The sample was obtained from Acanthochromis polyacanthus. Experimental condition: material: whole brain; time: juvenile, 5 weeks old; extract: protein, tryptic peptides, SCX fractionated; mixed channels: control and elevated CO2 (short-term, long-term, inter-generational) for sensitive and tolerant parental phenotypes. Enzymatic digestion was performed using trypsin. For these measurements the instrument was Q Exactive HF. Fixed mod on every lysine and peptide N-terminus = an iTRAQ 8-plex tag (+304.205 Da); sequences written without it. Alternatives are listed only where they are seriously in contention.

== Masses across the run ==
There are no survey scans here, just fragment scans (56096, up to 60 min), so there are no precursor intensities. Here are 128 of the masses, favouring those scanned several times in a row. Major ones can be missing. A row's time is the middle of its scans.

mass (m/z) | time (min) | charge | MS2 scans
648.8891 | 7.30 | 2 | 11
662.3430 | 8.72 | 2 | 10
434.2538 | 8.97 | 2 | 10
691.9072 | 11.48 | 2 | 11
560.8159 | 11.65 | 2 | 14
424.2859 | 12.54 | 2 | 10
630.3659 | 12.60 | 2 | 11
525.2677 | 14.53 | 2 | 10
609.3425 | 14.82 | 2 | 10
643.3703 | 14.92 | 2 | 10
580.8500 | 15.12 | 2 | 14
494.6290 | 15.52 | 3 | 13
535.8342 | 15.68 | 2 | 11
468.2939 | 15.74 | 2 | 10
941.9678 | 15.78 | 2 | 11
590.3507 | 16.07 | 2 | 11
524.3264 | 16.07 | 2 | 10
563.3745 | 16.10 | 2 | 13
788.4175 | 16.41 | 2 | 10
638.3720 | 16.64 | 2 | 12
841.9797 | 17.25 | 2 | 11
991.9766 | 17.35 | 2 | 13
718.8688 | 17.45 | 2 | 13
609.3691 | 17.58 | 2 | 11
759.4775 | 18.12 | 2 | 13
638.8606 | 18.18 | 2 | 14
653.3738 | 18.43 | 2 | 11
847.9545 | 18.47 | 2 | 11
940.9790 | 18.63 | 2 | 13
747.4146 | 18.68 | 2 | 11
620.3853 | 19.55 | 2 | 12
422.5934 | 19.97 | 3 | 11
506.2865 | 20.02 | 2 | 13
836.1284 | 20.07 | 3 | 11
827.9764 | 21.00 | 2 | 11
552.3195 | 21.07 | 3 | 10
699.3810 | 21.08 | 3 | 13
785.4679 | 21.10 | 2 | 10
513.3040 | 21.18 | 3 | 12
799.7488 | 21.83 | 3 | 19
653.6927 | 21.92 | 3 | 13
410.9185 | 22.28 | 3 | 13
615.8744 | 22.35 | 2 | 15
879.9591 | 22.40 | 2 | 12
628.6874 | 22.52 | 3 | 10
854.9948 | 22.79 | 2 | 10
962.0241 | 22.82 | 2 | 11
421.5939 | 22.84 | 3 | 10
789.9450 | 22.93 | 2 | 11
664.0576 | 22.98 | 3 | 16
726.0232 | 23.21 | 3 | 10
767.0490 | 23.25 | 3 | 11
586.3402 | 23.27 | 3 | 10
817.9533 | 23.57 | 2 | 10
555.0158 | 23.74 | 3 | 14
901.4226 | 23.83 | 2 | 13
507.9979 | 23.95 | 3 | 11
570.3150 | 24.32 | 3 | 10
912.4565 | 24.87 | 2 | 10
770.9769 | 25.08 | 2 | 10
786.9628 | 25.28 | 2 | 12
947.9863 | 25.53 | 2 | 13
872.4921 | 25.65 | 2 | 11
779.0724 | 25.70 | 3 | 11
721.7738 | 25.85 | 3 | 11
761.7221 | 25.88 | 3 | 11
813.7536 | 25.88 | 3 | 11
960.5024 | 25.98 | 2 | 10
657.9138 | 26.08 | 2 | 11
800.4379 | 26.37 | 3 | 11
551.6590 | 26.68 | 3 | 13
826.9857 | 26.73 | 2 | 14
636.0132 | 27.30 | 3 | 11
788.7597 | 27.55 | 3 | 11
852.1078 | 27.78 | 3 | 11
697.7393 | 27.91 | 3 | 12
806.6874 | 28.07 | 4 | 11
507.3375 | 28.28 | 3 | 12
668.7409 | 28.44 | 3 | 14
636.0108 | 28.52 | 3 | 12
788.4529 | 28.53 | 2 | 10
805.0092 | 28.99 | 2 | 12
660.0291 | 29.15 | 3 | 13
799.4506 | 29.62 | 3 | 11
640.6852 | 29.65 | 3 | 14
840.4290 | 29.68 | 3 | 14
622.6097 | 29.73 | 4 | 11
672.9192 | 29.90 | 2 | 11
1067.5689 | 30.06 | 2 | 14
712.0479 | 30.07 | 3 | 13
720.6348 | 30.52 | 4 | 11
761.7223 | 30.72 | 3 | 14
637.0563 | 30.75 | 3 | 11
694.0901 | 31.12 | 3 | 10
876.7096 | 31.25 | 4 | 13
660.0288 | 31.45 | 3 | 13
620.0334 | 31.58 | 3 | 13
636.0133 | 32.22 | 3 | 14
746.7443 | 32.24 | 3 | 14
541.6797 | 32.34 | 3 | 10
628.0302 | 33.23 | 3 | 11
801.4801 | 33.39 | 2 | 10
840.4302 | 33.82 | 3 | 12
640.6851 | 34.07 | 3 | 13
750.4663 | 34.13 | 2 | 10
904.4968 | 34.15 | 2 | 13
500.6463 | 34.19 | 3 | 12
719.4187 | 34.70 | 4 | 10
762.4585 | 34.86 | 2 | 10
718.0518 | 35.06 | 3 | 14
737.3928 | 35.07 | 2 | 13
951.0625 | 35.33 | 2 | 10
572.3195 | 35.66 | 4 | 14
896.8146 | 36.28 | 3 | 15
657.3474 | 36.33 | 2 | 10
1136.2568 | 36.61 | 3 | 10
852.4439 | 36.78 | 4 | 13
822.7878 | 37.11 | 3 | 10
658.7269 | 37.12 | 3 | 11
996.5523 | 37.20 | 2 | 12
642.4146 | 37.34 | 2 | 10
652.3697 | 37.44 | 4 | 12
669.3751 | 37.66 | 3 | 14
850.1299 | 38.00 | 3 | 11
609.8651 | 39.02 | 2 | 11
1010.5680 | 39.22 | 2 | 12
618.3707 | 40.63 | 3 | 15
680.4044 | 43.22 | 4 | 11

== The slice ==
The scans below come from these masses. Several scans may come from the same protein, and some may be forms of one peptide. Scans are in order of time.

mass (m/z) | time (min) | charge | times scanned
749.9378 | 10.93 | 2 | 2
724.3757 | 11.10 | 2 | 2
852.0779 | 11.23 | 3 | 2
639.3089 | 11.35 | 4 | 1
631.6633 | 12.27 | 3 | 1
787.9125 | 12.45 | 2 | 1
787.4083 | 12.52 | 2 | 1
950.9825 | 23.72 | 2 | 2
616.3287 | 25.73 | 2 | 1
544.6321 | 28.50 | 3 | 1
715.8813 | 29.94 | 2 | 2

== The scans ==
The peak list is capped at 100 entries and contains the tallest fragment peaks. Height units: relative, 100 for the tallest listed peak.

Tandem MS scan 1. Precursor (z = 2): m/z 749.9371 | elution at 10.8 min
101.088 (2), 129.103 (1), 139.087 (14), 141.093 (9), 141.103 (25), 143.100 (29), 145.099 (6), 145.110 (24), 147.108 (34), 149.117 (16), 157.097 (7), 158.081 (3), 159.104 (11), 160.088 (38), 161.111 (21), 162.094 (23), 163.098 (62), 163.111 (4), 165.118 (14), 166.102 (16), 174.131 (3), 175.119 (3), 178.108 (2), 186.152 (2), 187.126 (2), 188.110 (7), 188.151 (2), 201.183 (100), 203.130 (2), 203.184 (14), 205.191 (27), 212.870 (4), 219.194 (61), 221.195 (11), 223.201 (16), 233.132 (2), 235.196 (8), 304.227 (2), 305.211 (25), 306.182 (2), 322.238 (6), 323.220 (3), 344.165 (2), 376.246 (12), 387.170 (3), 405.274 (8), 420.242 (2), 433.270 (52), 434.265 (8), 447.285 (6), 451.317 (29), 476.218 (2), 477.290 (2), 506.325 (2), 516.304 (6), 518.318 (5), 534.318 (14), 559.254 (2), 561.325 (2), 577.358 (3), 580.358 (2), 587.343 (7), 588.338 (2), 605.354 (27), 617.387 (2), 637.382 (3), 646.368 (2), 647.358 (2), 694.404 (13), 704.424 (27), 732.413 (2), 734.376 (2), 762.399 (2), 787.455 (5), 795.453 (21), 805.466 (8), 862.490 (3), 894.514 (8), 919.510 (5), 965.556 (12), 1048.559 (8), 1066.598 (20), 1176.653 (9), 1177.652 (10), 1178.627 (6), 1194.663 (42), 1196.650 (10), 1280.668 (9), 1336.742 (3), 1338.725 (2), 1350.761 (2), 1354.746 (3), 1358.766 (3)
Assigned peaks: 451.32 [y1 +K], 580.36 [y2 +E], 637.38 [y3 +G], 694.40 [y4 +G], 795.45 [y5 +T], 894.51 [y6 +V], 965.56 [y7 +A], 1066.60 [y8 +T], 433.27 [b1 +Q], 534.32 [b2 +T], 605.35 [b3 +A], 704.42 [b4 +V], 805.47 [b5 +T], 862.49 [b6 +G], 919.51 [b7 +G], 1048.56 [b8 +E], 516.30 [b2-H2O], 587.34 [b3-H2O], 787.46 [b5-H2O], 405.27 [a1], 506.33 [a2], 577.36 [a3], 305.21 [whole tag]
Leading candidate: QTAVTGGEK 0.99
Source protein: Solute carrier family 2 member 1 (SLC2A1, A0A3Q1GBV4)

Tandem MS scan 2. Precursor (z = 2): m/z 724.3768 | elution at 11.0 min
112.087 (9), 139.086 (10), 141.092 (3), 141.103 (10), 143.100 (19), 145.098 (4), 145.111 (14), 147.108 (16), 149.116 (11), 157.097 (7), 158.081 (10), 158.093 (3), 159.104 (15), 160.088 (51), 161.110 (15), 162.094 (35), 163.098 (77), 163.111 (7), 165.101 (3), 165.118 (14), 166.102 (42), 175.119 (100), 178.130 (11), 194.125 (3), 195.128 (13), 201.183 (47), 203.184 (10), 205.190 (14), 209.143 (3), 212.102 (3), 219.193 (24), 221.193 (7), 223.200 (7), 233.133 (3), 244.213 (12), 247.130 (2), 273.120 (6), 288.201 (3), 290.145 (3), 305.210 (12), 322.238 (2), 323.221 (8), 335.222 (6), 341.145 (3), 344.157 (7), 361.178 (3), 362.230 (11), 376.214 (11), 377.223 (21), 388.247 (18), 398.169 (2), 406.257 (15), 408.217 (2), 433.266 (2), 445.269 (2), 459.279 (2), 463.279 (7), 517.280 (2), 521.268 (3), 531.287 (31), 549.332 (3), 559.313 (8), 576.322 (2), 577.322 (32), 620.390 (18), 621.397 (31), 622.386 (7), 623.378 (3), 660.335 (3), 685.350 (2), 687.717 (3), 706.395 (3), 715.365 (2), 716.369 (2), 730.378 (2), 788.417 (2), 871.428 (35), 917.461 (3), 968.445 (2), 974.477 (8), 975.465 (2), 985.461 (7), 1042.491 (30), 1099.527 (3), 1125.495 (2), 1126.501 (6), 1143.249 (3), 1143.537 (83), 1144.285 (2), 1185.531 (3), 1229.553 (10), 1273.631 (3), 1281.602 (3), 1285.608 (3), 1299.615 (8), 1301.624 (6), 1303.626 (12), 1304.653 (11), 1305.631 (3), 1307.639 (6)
Assigned peaks: 175.12 [y1 +R], 290.15 [y2 +D], 361.18 [y3 +A], 531.29 [y5 +GL], 660.34 [y6 +E], 871.43 [y8 +PN], 985.46 [y9 +N], 1042.49 [y10 +G], 406.26 [b1 +T], 463.28 [b2 +G], 577.32 [b3 +N], 788.42 [b5 +PN], 917.46 [b6 +E], 974.48 [b7 +G], 1273.63 [b10 +LAD], 158.09 [y1-NH3], 273.12 [y2-NH3], 344.16 [y3-NH3], 968.45 [y9-NH3], 445.27 [b2-H2O], 559.31 [b3-H2O], 549.33 [a3], 715.37 [prec-H2O++], 341.15 [int. PNE], 398.17 [int. PNEG], 112.09 [imm R-NH3], 305.21 [whole tag]
Leading candidate: TGNPNEGLADR 0.99
Source protein: Carboxylic ester hydrolase (A0A3Q1EVU7)

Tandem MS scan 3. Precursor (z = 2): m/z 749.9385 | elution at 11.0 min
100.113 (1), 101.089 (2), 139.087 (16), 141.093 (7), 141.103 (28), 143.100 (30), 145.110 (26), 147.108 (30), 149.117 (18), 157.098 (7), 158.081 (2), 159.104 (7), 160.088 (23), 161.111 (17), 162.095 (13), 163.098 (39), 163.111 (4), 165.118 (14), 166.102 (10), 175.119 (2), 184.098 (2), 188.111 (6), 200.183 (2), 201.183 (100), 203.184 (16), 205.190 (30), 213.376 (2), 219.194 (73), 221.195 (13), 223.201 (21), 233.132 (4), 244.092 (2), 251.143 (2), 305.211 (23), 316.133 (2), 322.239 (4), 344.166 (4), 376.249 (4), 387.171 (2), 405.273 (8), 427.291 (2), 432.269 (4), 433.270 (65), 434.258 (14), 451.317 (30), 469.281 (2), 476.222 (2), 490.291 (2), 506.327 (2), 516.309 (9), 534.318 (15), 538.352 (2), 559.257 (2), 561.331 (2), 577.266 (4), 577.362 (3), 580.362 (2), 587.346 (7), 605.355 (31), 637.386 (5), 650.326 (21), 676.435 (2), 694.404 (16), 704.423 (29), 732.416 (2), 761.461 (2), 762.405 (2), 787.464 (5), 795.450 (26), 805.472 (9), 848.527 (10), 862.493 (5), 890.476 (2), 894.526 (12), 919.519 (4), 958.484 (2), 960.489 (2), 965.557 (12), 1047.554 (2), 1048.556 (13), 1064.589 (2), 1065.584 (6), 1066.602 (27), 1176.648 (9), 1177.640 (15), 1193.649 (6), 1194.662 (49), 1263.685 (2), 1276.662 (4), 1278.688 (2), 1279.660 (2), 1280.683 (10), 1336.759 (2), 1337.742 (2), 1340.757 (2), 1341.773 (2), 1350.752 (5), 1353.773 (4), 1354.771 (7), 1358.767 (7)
The same precursor as scan 1 and at about the same time. The peaks in common include that scan's y1, y2, y3, y4, y5, y6, y7 and y8.
Assigned peaks: 451.32 [y1 +K], 580.36 [y2 +E], 637.39 [y3 +G], 694.40 [y4 +G], 795.45 [y5 +T], 894.53 [y6 +V], 965.56 [y7 +A], 1066.60 [y8 +T], 433.27 [b1 +Q], 534.32 [b2 +T], 605.36 [b3 +A], 704.42 [b4 +V], 805.47 [b5 +T], 862.49 [b6 +G], 919.52 [b7 +G], 1048.56 [b8 +E], 516.31 [b2-H2O], 587.35 [b3-H2O], 787.46 [b5-H2O], 405.27 [a1], 506.33 [a2], 577.36 [a3], 244.09 [int. GGE], 305.21 [whole tag]
Leading candidate: QTAVTGGEK 0.99
Source protein: Solute carrier family 2 member 1 (SLC2A1, A0A3Q1GBV4)

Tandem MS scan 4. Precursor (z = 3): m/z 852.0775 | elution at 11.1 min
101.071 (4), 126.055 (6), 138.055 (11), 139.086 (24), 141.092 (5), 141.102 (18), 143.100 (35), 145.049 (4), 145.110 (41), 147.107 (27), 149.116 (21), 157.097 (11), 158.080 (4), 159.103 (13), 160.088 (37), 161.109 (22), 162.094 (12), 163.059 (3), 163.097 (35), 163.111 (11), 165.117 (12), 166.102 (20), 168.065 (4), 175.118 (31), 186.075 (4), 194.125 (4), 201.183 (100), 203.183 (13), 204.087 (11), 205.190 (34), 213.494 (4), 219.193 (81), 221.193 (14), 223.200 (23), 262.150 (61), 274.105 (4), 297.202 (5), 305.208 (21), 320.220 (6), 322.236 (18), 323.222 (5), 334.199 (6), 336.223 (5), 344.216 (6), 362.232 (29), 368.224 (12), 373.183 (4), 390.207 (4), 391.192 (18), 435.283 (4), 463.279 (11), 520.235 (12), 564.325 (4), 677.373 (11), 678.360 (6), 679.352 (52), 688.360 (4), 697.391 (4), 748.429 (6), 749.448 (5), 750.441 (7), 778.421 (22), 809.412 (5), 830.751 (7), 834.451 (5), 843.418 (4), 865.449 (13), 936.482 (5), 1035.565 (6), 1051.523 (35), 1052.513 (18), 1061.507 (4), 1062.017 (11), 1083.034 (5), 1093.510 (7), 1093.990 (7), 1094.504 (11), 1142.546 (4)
Assigned peaks: 175.12 [y1 +R], 262.15 [y2 +S], 391.19 [y3 +E], 520.24 [y4 +E], 362.23 [b1 +G], 463.28 [b2 +T], 564.33 [b3 +T], 679.35 [b4 +D], 778.42 [b5 +V], 865.45 [b6 +S], 936.48 [b7 +A], 1051.52 [b8 +D], 373.18 [y3-H2O], 1035.57 [y6-CH4SO], 435.28 [a2], 101.07 [imm Q]
Leading candidate: GTTDVSADM[Oxidation]QEM[Oxidation]KEESR 0.99
Source protein: Solute carrier family 2 member 1 (SLC2A1, A0A3Q1GBV4)

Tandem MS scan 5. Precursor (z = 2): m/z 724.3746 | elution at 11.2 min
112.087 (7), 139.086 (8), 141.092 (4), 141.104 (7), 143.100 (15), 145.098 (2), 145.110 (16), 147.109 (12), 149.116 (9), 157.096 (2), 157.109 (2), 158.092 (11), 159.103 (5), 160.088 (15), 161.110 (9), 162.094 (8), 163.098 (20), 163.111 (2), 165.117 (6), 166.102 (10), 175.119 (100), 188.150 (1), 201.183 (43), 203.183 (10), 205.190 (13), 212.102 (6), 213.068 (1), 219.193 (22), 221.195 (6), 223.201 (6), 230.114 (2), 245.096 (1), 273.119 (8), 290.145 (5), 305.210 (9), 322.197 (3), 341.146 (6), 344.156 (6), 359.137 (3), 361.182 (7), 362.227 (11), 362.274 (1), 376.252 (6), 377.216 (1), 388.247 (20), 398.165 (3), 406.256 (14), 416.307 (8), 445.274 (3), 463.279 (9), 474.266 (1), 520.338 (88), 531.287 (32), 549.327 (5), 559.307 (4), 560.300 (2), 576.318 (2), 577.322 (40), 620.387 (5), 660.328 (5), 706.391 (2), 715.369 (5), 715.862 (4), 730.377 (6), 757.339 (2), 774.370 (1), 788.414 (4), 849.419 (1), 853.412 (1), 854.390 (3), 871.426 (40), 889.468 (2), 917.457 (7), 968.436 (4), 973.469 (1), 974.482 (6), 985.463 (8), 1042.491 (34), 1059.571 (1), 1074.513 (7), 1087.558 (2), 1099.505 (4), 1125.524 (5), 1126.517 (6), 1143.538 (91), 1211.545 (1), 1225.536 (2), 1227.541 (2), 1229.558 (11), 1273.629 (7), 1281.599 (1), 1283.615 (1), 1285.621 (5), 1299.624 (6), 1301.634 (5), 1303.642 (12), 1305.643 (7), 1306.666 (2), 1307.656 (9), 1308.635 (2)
The same precursor as scan 2 and at about the same time. Recurring here: scan 2's y1, y2, y3, y5, y6, y8, y9 and y10.
Assigned peaks: 175.12 [y1 +R], 290.15 [y2 +D], 361.18 [y3 +A], 474.27 [y4 +L], 531.29 [y5 +G], 660.33 [y6 +E], 774.37 [y7 +N], 871.43 [y8 +P], 985.46 [y9 +N], 1042.49 [y10 +G], 406.26 [b1 +T], 463.28 [b2 +G], 577.32 [b3 +N], 788.41 [b5 +PN], 917.46 [b6 +E], 974.48 [b7 +G], 1087.56 [b8 +L], 1273.63 [b10 +AD], 157.11 [y1-H2O], 158.09 [y1-NH3], 273.12 [y2-NH3], 344.16 [y3-NH3], 757.34 [y7-NH3], 853.41 [y8-H2O], 854.39 [y8-NH3], 968.44 [y9-NH3], 445.27 [b2-H2O], 559.31 [b3-H2O], 560.30 [b3-NH3], 549.33 [a3], 889.47 [a6], 1059.57 [a8], 715.37 [prec-H2O++], 715.86 [prec-NH3++], 341.15 [int. PNE], 398.17 [int. PNEG], 112.09 [imm R-NH3], 305.21 [whole tag]
Leading candidate: TGNPNEGLADR 0.99
Source protein: Carboxylic ester hydrolase (A0A3Q1EVU7)

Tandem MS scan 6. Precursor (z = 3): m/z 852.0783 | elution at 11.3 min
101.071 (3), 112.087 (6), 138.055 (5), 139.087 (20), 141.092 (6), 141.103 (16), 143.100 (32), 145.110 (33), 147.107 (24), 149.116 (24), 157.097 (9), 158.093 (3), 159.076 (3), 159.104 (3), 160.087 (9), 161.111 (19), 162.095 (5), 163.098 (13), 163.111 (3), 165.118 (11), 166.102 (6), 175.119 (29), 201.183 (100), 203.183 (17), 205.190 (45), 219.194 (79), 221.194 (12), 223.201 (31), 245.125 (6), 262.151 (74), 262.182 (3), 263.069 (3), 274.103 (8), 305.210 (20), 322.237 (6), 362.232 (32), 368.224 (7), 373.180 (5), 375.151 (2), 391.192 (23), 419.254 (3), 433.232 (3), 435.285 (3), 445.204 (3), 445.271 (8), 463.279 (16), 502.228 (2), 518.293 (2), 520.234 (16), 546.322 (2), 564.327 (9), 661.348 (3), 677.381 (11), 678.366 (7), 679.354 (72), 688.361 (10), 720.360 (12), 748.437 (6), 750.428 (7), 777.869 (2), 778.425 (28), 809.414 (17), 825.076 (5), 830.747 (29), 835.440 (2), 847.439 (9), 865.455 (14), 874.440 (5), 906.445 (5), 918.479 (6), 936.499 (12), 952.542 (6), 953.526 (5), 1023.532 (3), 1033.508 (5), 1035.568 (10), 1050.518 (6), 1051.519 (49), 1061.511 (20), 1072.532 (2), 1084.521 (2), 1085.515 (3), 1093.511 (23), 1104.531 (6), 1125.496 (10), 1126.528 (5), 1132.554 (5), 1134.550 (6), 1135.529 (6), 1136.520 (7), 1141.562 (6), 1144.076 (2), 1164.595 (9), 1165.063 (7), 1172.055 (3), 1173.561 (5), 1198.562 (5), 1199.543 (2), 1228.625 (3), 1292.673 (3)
Same precursor as scan 4 and at about the same time. The peaks in common include that scan's b5, b6, b7, b8, y1, y2, y3 and y4.
Assigned peaks: 175.12 [y1 +R], 262.15 [y2 +S], 391.19 [y3 +E], 520.23 [y4 +E], 952.54 [y5 +K], 1228.63 [y7 +EM[Oxidation]], 362.23 [b1 +G], 463.28 [b2 +T], 564.33 [b3 +T], 679.35 [b4 +D], 778.43 [b5 +V], 865.46 [b6 +S], 936.50 [b7 +A], 1051.52 [b8 +D], 1198.56 [b9 +M[Oxidation]], 158.09 [y1-NH3], 245.13 [y2-NH3], 373.18 [y3-H2O], 502.23 [y4-H2O], 1035.57 [y6-CH4SO], 1292.67 [y8-CH4SO], 445.27 [b2-H2O], 546.32 [b3-H2O], 661.35 [b4-H2O], 847.44 [b6-H2O], 918.48 [b7-H2O], 1033.51 [b8-H2O], 1134.55 [b9-CH4SO], 435.29 [a2], 750.43 [a5], 830.75 [prec-CH4SO+++], 274.10 [int. SAD], 101.07 [imm Q], 112.09 [imm R-NH3], 305.21 [whole tag]
Leading candidate: GTTDVSADM[Oxidation]QEM[Oxidation]KEESR 0.99
Source protein: Solute carrier family 2 member 1 (SLC2A1, A0A3Q1GBV4)

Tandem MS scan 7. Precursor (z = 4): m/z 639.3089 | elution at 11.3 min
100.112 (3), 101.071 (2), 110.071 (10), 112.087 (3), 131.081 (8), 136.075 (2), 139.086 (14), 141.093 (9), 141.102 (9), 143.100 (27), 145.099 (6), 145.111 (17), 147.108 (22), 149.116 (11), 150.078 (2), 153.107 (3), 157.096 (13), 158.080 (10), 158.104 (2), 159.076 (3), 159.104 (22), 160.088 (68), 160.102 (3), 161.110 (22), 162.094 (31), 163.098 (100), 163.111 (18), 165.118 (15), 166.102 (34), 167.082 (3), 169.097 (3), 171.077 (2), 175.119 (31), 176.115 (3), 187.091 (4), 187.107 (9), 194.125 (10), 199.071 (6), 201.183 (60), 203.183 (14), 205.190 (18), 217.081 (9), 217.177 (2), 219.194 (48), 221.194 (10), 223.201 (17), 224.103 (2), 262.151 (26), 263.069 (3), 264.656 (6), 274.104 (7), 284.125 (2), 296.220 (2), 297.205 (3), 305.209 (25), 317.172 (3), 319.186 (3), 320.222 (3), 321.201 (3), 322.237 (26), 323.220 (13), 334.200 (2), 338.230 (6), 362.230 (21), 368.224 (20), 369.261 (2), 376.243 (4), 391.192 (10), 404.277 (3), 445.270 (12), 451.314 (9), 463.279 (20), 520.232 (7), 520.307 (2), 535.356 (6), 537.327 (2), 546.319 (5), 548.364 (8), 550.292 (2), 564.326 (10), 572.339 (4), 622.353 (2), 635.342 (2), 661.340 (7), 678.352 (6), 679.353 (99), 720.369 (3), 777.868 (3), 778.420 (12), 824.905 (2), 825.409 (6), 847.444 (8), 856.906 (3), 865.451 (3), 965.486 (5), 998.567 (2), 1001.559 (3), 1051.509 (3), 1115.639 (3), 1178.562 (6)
Same neutral mass as scan 4, at another charge and at about the same time. The peaks in common include that scan's b4, b5, b6, b8, y1, y2, y3 and y4.
Assigned peaks: 175.12 [y1 +R], 262.15 [y2 +S], 391.19 [y3 +E], 520.23 [y4 +E], 550.29 [y6++ +M[Oxidation]K], 362.23 [b1 +G], 463.28 [b2 +T], 564.33 [b3 +T], 679.35 [b4 +D], 778.42 [b5 +V], 865.45 [b6 +S], 1051.51 [b8 +AD], 187.09 [y3-H2O++], 445.27 [b2-H2O], 546.32 [b3-H2O], 661.34 [b4-H2O], 847.44 [b6-H2O], 274.10 [int. SAD], 101.07 [imm Q], 112.09 [imm R-NH3], 305.21 [whole tag]
Leading candidate: GTTDVSADM[Oxidation]QEM[Oxidation]KEESR 0.99
Source protein: Solute carrier family 2 member 1 (SLC2A1, A0A3Q1GBV4)

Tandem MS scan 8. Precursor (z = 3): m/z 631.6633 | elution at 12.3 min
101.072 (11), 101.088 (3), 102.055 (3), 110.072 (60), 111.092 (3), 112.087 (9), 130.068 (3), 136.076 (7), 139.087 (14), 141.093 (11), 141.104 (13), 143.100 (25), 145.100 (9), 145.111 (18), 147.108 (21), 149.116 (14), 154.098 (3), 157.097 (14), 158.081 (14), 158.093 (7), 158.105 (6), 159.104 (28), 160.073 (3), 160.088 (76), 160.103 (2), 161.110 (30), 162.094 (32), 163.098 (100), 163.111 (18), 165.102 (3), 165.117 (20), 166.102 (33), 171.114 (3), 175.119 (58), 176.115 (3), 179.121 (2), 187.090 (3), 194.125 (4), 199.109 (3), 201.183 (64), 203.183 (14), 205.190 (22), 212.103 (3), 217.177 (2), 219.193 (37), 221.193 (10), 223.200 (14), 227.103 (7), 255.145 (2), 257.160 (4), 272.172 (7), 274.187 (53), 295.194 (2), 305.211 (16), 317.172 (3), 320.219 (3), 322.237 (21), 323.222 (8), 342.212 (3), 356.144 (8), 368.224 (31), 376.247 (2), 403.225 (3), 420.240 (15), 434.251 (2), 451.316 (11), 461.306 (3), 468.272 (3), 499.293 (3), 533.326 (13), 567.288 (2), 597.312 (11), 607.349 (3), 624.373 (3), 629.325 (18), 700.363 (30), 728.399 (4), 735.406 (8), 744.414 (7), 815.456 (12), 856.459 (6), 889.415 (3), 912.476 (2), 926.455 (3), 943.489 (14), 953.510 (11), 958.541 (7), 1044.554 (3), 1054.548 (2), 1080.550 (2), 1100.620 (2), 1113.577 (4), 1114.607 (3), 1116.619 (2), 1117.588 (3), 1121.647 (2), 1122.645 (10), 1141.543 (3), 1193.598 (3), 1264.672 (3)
Assigned peaks: 175.12 [y1 +R], 274.19 [y2 +V], 403.23 [y3 +E], 629.33 [y5 +PE], 700.36 [y6 +A], 1141.54 [y10], 468.27 [b1 +Y], 624.37 [b2 +R], 1193.60 [b7], 597.31 [b7++], 1264.67 [b8 +A], 158.09 [y1-NH3], 257.16 [y2-NH3], 607.35 [b2-NH3], 735.41 [b3-NH3], 101.07 [imm Q], 102.06 [imm E], 112.09 [imm R-NH3], 136.08 [imm Y], 305.21 [whole tag]
Leading candidate: YRQPTQDAPEEVR 0.99
Source protein: CWC15 spliceosome associated protein homolog (A0A3Q1EEM3)

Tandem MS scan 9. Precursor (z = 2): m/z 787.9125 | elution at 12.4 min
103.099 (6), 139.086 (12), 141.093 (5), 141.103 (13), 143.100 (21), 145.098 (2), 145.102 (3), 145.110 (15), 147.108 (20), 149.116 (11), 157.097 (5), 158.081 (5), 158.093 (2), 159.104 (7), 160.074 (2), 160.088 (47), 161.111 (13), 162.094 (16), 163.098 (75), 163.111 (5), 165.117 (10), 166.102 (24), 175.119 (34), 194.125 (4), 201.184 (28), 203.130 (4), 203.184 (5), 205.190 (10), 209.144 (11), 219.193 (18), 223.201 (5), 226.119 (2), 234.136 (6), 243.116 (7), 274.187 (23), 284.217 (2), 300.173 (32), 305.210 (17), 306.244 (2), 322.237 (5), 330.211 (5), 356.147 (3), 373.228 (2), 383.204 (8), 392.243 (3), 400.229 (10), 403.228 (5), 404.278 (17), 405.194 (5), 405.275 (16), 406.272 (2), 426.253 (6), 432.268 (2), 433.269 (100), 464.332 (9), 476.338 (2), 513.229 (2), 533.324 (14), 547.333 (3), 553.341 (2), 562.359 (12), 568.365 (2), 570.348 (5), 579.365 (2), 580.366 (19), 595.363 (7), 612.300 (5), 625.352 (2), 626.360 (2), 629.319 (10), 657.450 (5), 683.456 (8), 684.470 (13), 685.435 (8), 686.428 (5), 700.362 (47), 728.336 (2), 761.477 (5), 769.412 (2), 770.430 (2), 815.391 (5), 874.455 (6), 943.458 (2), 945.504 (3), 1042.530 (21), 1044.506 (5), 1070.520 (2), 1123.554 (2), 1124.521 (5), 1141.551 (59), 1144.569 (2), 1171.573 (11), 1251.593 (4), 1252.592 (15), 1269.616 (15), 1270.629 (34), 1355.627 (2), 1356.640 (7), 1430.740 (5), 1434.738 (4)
Assigned peaks: 175.12 [y1 +R], 274.19 [y2 +V], 403.23 [y3 +E], 629.32 [y5 +PE], 700.36 [y6 +A], 815.39 [y7 +D], 943.46 [y8 +Q], 1044.51 [y9 +T], 1141.55 [y10 +P], 433.27 [b1 +Q], 874.46 [b5], 945.50 [b6 +A], 1042.53 [b7 +P], 1171.57 [b8 +E], 158.09 [y1-NH3], 612.30 [y5-NH3], 1123.55 [y10-H2O], 1124.52 [y10-NH3], 405.28 [a1], 356.15 [int. PEE], 513.23 [int. PTQDA], 305.21 [whole tag]
Leading candidate: QPTQDAPEEVR isolated at M+1 0.99
Source protein: CWC15 spliceosome associated protein homolog (A0A3Q1EEM3)

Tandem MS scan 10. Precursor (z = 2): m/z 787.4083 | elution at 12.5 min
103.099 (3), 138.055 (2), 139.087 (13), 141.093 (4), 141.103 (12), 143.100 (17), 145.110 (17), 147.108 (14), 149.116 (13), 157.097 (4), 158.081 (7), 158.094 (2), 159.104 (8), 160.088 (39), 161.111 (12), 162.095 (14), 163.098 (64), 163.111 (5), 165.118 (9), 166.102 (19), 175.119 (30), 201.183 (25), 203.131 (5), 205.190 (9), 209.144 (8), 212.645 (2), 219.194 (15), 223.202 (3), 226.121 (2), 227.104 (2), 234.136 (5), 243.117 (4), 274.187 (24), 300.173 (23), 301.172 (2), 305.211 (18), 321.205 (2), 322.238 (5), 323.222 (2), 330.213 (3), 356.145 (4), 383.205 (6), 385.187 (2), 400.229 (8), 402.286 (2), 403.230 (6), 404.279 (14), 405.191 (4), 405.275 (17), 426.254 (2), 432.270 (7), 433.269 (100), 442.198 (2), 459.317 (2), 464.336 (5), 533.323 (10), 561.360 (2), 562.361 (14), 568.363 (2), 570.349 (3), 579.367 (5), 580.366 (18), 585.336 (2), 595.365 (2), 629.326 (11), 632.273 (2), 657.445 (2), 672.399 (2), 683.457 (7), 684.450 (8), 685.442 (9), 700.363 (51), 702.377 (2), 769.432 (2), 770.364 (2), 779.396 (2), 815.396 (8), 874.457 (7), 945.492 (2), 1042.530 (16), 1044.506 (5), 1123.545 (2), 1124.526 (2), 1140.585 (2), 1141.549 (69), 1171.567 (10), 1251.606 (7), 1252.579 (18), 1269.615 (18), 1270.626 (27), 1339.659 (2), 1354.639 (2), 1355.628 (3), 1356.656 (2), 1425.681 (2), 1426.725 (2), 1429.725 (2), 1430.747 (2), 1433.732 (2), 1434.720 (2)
Relative to scan 8, the neutral mass is about 319.17 Da lighter. The peaks in common include that scan's y1, y2, y3, y5, y6 and y10. Shifted by that mass: scan 8's b8 to 945.49 (b6 here).
Assigned peaks: 175.12 [y1 +R], 274.19 [y2 +V], 403.23 [y3 +E], 629.33 [y5 +PE], 700.36 [y6 +A], 815.40 [y7 +D], 1044.51 [y9 +TQ], 1141.55 [y10 +P], 433.27 [b1 +Q], 874.46 [b5], 945.49 [b6 +A], 158.09 [y1-NH3], 1123.55 [y10-H2O], 1124.53 [y10-NH3], 405.28 [a1], 356.15 [int. PEE], 305.21 [whole tag]
Leading candidate: QPTQDAPEEVR 0.99
Source protein: CWC15 spliceosome associated protein homolog (A0A3Q1EEM3)

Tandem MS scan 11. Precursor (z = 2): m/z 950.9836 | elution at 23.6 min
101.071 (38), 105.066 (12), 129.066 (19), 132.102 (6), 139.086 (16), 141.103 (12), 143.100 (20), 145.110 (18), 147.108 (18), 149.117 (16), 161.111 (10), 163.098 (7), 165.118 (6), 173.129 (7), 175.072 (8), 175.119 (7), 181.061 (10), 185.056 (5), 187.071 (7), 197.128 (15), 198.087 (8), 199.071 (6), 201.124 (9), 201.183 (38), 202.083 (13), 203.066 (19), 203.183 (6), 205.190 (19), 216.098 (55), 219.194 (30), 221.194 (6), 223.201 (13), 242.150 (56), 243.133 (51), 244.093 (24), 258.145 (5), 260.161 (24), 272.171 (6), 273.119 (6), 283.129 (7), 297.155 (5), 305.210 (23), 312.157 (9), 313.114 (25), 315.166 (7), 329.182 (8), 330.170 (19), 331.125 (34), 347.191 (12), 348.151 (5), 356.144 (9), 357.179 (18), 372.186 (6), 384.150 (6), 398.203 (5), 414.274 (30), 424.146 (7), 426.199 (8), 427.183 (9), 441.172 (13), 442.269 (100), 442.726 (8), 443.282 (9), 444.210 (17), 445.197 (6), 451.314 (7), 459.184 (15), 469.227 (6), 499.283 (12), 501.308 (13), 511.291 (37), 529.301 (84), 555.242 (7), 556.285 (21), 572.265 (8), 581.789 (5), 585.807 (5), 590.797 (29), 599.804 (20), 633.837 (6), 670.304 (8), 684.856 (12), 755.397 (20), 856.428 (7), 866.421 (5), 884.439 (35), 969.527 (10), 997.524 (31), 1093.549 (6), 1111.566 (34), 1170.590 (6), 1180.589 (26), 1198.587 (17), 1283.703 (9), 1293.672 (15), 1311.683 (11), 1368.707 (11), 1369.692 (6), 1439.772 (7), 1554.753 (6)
Assigned peaks: 132.10 [y1 +L], 260.16 [y2 +Q], 347.19 [y3 +S], 442.27 [b1 +H], 529.30 [b2 +S], 755.40 [b4 +PE], 884.44 [b5 +E], 997.52 [b6 +L], 1111.57 [b7 +N], 556.29 [b7++], 1198.59 [b8 +S], 599.80 [b8++], 1311.68 [b9 +L], 1368.71 [b10 +G], 684.86 [b10++], 1554.75 [b12 +AD], 242.15 [y2-H2O], 243.13 [y2-NH3], 329.18 [y3-H2O], 330.17 [y3-NH3], 444.21 [y4-H2O], 445.20 [y4-NH3], 572.27 [y6-H2O], 511.29 [b2-H2O], 866.42 [b5-H2O], 1093.55 [b7-H2O], 1180.59 [b8-H2O], 590.80 [b8-H2O++], 1293.67 [b9-H2O], 414.27 [a1], 501.31 [a2], 969.53 [a6], 129.07 [int. GA], 173.13 [int. SL-CO], 175.07 [int. DS-CO], 185.06 [int. DS-H2O], 187.07 [int. AD], 198.09 [int. SQ-H2O], 201.12 [int. SL], 202.08 [int. NS], 203.07 [int. DS], 216.10 [int. SQ], 244.09 [int. GAD], 258.15 [int. SLG], 297.16 [int. LNS-H2O], 313.11 [int. DSQ-H2O], 315.17 [int. LNS], 331.13 [int. DSQ], 356.14 [int. PEE], 357.18 [int. ELN], 372.19 [int. NSLG], 469.23 [int. PEEL], 670.30 [int. PEELNS], 101.07 [imm Q], 305.21 [whole tag]
Leading candidate: HSPEELNSLGADSQL 0.99
Source protein: Solute carrier family 2 member 1 (SLC2A1, A0A3Q1GBV4)

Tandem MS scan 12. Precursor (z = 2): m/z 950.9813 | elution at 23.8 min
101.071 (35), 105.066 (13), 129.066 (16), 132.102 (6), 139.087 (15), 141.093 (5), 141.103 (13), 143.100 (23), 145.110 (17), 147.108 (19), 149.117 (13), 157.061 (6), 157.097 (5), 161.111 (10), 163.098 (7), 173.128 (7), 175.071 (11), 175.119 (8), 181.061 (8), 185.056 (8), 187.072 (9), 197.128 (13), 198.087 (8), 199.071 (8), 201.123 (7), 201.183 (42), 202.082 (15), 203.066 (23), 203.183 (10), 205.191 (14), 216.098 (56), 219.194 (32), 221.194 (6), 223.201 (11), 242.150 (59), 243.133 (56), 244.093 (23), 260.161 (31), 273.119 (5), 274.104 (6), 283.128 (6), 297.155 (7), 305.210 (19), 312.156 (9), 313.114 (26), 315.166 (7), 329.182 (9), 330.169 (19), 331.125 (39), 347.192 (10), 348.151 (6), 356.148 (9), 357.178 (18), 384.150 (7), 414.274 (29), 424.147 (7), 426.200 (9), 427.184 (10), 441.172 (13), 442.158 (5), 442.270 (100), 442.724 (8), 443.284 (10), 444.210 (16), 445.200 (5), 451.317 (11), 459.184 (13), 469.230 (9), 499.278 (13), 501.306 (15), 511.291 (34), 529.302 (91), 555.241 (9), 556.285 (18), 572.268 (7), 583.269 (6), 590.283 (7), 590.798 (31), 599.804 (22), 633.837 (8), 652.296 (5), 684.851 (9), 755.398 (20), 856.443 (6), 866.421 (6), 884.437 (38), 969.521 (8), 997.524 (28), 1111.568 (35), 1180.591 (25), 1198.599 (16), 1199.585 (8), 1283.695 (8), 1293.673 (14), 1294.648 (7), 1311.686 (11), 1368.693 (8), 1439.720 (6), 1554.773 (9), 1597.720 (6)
Same precursor as scan 11 and at about the same time. Shared peaks include scan 11's b8++, b9, b10, b10++, b12, y1, y2 and y3.
Assigned peaks: 132.10 [y1 +L], 260.16 [y2 +Q], 347.19 [y3 +S], 590.28 [y6 +GAD], 442.27 [b1 +H], 529.30 [b2 +S], 755.40 [b4 +PE], 884.44 [b5 +E], 997.52 [b6 +L], 1111.57 [b7 +N], 556.29 [b7++], 1198.60 [b8 +S], 599.80 [b8++], 1311.69 [b9 +L], 1368.69 [b10 +G], 684.85 [b10++], 1439.72 [b11 +A], 1554.77 [b12 +D], 242.15 [y2-H2O], 243.13 [y2-NH3], 329.18 [y3-H2O], 330.17 [y3-NH3], 444.21 [y4-H2O], 572.27 [y6-H2O], 511.29 [b2-H2O], 866.42 [b5-H2O], 1180.59 [b8-H2O], 590.80 [b8-H2O++], 1293.67 [b9-H2O], 1294.65 [b9-NH3], 414.27 [a1], 501.31 [a2], 856.44 [a5], 1283.70 [a9], 129.07 [int. GA], 173.13 [int. SL-CO], 175.07 [int. DS-CO], 185.06 [int. DS-H2O], 187.07 [int. AD], 198.09 [int. SQ-H2O], 201.12 [int. SL], 202.08 [int. NS], 203.07 [int. DS], 216.10 [int. SQ], 244.09 [int. GAD], 274.10 [int. ADS], 297.16 [int. LNS-H2O], 313.11 [int. DSQ-H2O], 315.17 [int. LNS], 331.13 [int. DSQ], 356.15 [int. PEE], 357.18 [int. ELN], 469.23 [int. PEEL], 583.27 [int. PEELN], 101.07 [imm Q], 305.21 [whole tag]
Leading candidate: HSPEELNSLGADSQL 0.99
Source protein: Solute carrier family 2 member 1 (SLC2A1, A0A3Q1GBV4)

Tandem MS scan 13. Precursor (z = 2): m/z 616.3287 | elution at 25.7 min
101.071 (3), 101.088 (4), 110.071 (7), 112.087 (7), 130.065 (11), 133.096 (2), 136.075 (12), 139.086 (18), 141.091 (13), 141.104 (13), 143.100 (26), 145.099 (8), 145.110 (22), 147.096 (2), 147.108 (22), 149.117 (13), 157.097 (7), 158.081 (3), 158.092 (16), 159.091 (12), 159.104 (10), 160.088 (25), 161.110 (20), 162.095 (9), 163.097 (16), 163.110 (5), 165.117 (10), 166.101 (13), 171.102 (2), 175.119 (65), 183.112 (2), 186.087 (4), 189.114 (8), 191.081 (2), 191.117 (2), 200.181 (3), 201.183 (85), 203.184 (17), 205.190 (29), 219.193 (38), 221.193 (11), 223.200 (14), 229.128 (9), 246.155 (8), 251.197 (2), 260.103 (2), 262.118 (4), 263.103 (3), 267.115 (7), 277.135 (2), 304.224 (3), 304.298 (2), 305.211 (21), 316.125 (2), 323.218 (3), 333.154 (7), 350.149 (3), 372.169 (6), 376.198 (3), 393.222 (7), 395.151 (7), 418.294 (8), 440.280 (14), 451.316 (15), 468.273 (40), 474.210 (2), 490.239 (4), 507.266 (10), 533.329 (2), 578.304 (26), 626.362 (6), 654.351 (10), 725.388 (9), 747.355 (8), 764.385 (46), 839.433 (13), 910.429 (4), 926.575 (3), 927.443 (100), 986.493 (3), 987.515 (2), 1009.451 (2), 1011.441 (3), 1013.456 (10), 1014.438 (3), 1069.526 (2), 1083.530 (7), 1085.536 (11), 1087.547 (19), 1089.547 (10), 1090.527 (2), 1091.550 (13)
Assigned peaks: 175.12 [y1 +R], 246.16 [y2 +A], 393.22 [y3 +F], 507.27 [y4 +N], 578.30 [y5 +A], 764.39 [y6 +W], 468.27 [b1 +Y], 654.35 [b2 +W], 725.39 [b3 +A], 839.43 [b4 +N], 986.49 [b5 +F], 158.09 [y1-NH3], 229.13 [y2-NH3], 376.20 [y3-NH3], 490.24 [y4-NH3], 747.36 [y6-NH3], 440.28 [a1], 626.36 [a2], 333.15 [int. ANF], 112.09 [imm R-NH3], 136.08 [imm Y], 159.09 [imm W], 305.21 [whole tag]
Leading candidate: YWANFAR 0.99
Source protein: Carboxylic ester hydrolase (A0A3Q1EVU7)

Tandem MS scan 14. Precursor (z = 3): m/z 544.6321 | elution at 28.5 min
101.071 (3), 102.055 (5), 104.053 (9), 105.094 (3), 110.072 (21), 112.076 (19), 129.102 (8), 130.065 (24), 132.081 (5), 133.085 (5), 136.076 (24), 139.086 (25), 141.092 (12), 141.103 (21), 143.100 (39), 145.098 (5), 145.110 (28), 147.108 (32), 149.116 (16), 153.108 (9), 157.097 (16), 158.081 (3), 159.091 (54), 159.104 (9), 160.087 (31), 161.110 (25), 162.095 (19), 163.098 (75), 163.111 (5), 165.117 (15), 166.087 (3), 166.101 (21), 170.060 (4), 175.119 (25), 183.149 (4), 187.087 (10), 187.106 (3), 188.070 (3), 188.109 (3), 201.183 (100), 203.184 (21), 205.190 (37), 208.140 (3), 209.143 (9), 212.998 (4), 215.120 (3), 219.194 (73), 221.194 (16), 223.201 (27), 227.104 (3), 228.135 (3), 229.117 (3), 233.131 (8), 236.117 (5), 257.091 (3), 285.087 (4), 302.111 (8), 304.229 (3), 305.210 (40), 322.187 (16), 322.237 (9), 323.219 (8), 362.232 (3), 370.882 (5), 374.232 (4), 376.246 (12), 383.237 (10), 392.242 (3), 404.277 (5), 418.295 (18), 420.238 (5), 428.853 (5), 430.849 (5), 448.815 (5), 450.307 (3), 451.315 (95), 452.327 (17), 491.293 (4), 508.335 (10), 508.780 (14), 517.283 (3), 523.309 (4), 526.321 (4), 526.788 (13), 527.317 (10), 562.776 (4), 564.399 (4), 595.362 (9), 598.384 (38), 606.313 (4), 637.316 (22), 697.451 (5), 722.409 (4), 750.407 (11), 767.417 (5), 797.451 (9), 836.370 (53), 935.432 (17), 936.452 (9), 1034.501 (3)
Assigned peaks: 451.32 [y1 +K], 598.38 [y2 +F], 697.45 [y3 +V], 491.29 [b1 +W], 606.31 [b2 +D], 836.37 [b4 +DD], 935.43 [b5 +V], 1034.50 [b6 +V], 159.09 [imm W], 305.21 [whole tag]
Leading candidate: WDDDVVFK 0.99
Source protein: CWC15 spliceosome associated protein homolog (A0A3Q1EEM3)

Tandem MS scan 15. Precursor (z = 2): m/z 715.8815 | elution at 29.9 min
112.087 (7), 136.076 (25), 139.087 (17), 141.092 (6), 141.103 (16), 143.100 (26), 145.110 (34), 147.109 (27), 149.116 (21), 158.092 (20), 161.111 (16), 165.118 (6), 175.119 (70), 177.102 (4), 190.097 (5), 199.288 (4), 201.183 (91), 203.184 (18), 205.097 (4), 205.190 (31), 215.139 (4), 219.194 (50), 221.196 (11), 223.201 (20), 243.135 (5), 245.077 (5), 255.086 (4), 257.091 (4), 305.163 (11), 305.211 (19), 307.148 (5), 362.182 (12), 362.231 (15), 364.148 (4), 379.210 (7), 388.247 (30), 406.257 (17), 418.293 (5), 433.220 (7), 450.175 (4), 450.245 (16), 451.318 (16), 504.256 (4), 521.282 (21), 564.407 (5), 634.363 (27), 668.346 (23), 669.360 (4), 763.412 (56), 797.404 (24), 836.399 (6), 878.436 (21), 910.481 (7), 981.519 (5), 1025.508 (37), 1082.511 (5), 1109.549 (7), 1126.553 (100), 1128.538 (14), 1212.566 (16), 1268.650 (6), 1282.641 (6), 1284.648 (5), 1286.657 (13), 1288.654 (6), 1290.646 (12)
Assigned peaks: 175.12 [y1 +R], 379.21 [y3 +GF], 450.25 [y4 +A], 521.28 [y5 +A], 634.36 [y6 +I], 763.41 [y7 +E], 878.44 [y8 +D], 1025.51 [y9 +F], 406.26 [b1 +T], 668.35 [b3 +FD], 797.40 [b4 +E], 910.48 [b5 +I], 981.52 [b6 +A], 158.09 [y1-NH3], 305.16 [y2-NH3], 362.18 [y3-NH3], 433.22 [y4-NH3], 504.26 [y5-NH3], 112.09 [imm R-NH3], 305.21 [whole tag]
Leading candidate: TFDEIAAGFR 0.99
Source protein: Solute carrier family 2 member 1 (SLC2A1, A0A3Q1GBV4)

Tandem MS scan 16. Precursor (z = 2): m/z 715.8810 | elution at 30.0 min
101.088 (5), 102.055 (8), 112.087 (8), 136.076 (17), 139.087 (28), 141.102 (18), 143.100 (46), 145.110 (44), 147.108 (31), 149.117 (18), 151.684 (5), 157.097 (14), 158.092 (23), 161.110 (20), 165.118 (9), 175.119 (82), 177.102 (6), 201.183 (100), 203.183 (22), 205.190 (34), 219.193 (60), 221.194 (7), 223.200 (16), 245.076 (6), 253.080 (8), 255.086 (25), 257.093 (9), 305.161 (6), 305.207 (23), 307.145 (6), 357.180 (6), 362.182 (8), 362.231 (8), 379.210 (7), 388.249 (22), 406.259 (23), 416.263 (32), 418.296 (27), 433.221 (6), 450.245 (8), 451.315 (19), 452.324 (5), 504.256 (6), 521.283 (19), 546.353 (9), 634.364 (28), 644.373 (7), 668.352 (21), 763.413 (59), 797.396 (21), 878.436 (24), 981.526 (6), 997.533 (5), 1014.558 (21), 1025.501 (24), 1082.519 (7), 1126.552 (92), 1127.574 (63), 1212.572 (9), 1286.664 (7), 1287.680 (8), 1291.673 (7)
Same precursor as scan 15 and at about the same time. The peaks in common include scan 15's y1, y3, y4, y5, y6, y7, y8 and y9.
Assigned peaks: 175.12 [y1 +R], 379.21 [y3 +GF], 450.25 [y4 +A], 521.28 [y5 +A], 634.36 [y6 +I], 763.41 [y7 +E], 878.44 [y8 +D], 1025.50 [y9 +F], 406.26 [b1 +T], 668.35 [b3 +FD], 797.40 [b4 +E], 981.53 [b6 +IA], 158.09 [y1-NH3], 305.16 [y2-NH3], 362.18 [y3-NH3], 433.22 [y4-NH3], 504.26 [y5-NH3], 102.06 [imm E], 112.09 [imm R-NH3]
Leading candidate: TFDEIAAGFR 0.99
Source protein: Solute carrier family 2 member 1 (SLC2A1, A0A3Q1GBV4)

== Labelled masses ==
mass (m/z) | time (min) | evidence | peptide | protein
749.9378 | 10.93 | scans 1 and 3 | QTAVTGGEK | SLC2A1
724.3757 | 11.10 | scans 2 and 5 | TGNPNEGLADR | Carboxylic ester hydrolase (A0A3Q1EVU7)
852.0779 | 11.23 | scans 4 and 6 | GTTDVSADM[Oxidation]QEM[Oxidation]KEESR | SLC2A1
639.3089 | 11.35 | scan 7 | GTTDVSADM[Oxidation]QEM[Oxidation]KEESR | SLC2A1
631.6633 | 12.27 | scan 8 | YRQPTQDAPEEVR | CWC15 spliceosome associated protein homolog (A0A3Q1EEM3)
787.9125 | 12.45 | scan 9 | QPTQDAPEEVR isolated at M+1 | CWC15 spliceosome associated protein homolog (A0A3Q1EEM3)
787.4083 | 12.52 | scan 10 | QPTQDAPEEVR | CWC15 spliceosome associated protein homolog (A0A3Q1EEM3)
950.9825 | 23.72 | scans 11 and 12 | HSPEELNSLGADSQL | SLC2A1
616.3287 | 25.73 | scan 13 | YWANFAR | Carboxylic ester hydrolase (A0A3Q1EVU7)
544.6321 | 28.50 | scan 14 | WDDDVVFK | CWC15 spliceosome associated protein homolog (A0A3Q1EEM3)
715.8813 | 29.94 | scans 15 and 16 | TFDEIAAGFR | SLC2A1

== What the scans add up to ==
- Scans 1, 3, 4, 6, 7, 11, 12, 15 and 16: 4 peptides of Solute carrier family 2 member 1 (SLC2A1, A0A3Q1GBV4). These scans cover residues 232-248 and 458-491 of its 491 residues.
- Scans 2, 5 and 13: 2 peptides of Carboxylic ester hydrolase (A0A3Q1EVU7). These scans cover residues 519-536 of its 623 residues.
- Scans 8, 9, 10 and 14: 3 peptides of CWC15 spliceosome associated protein homolog (A0A3Q1EEM3). These scans cover residues 57-69 and 212-219 of its 253 residues.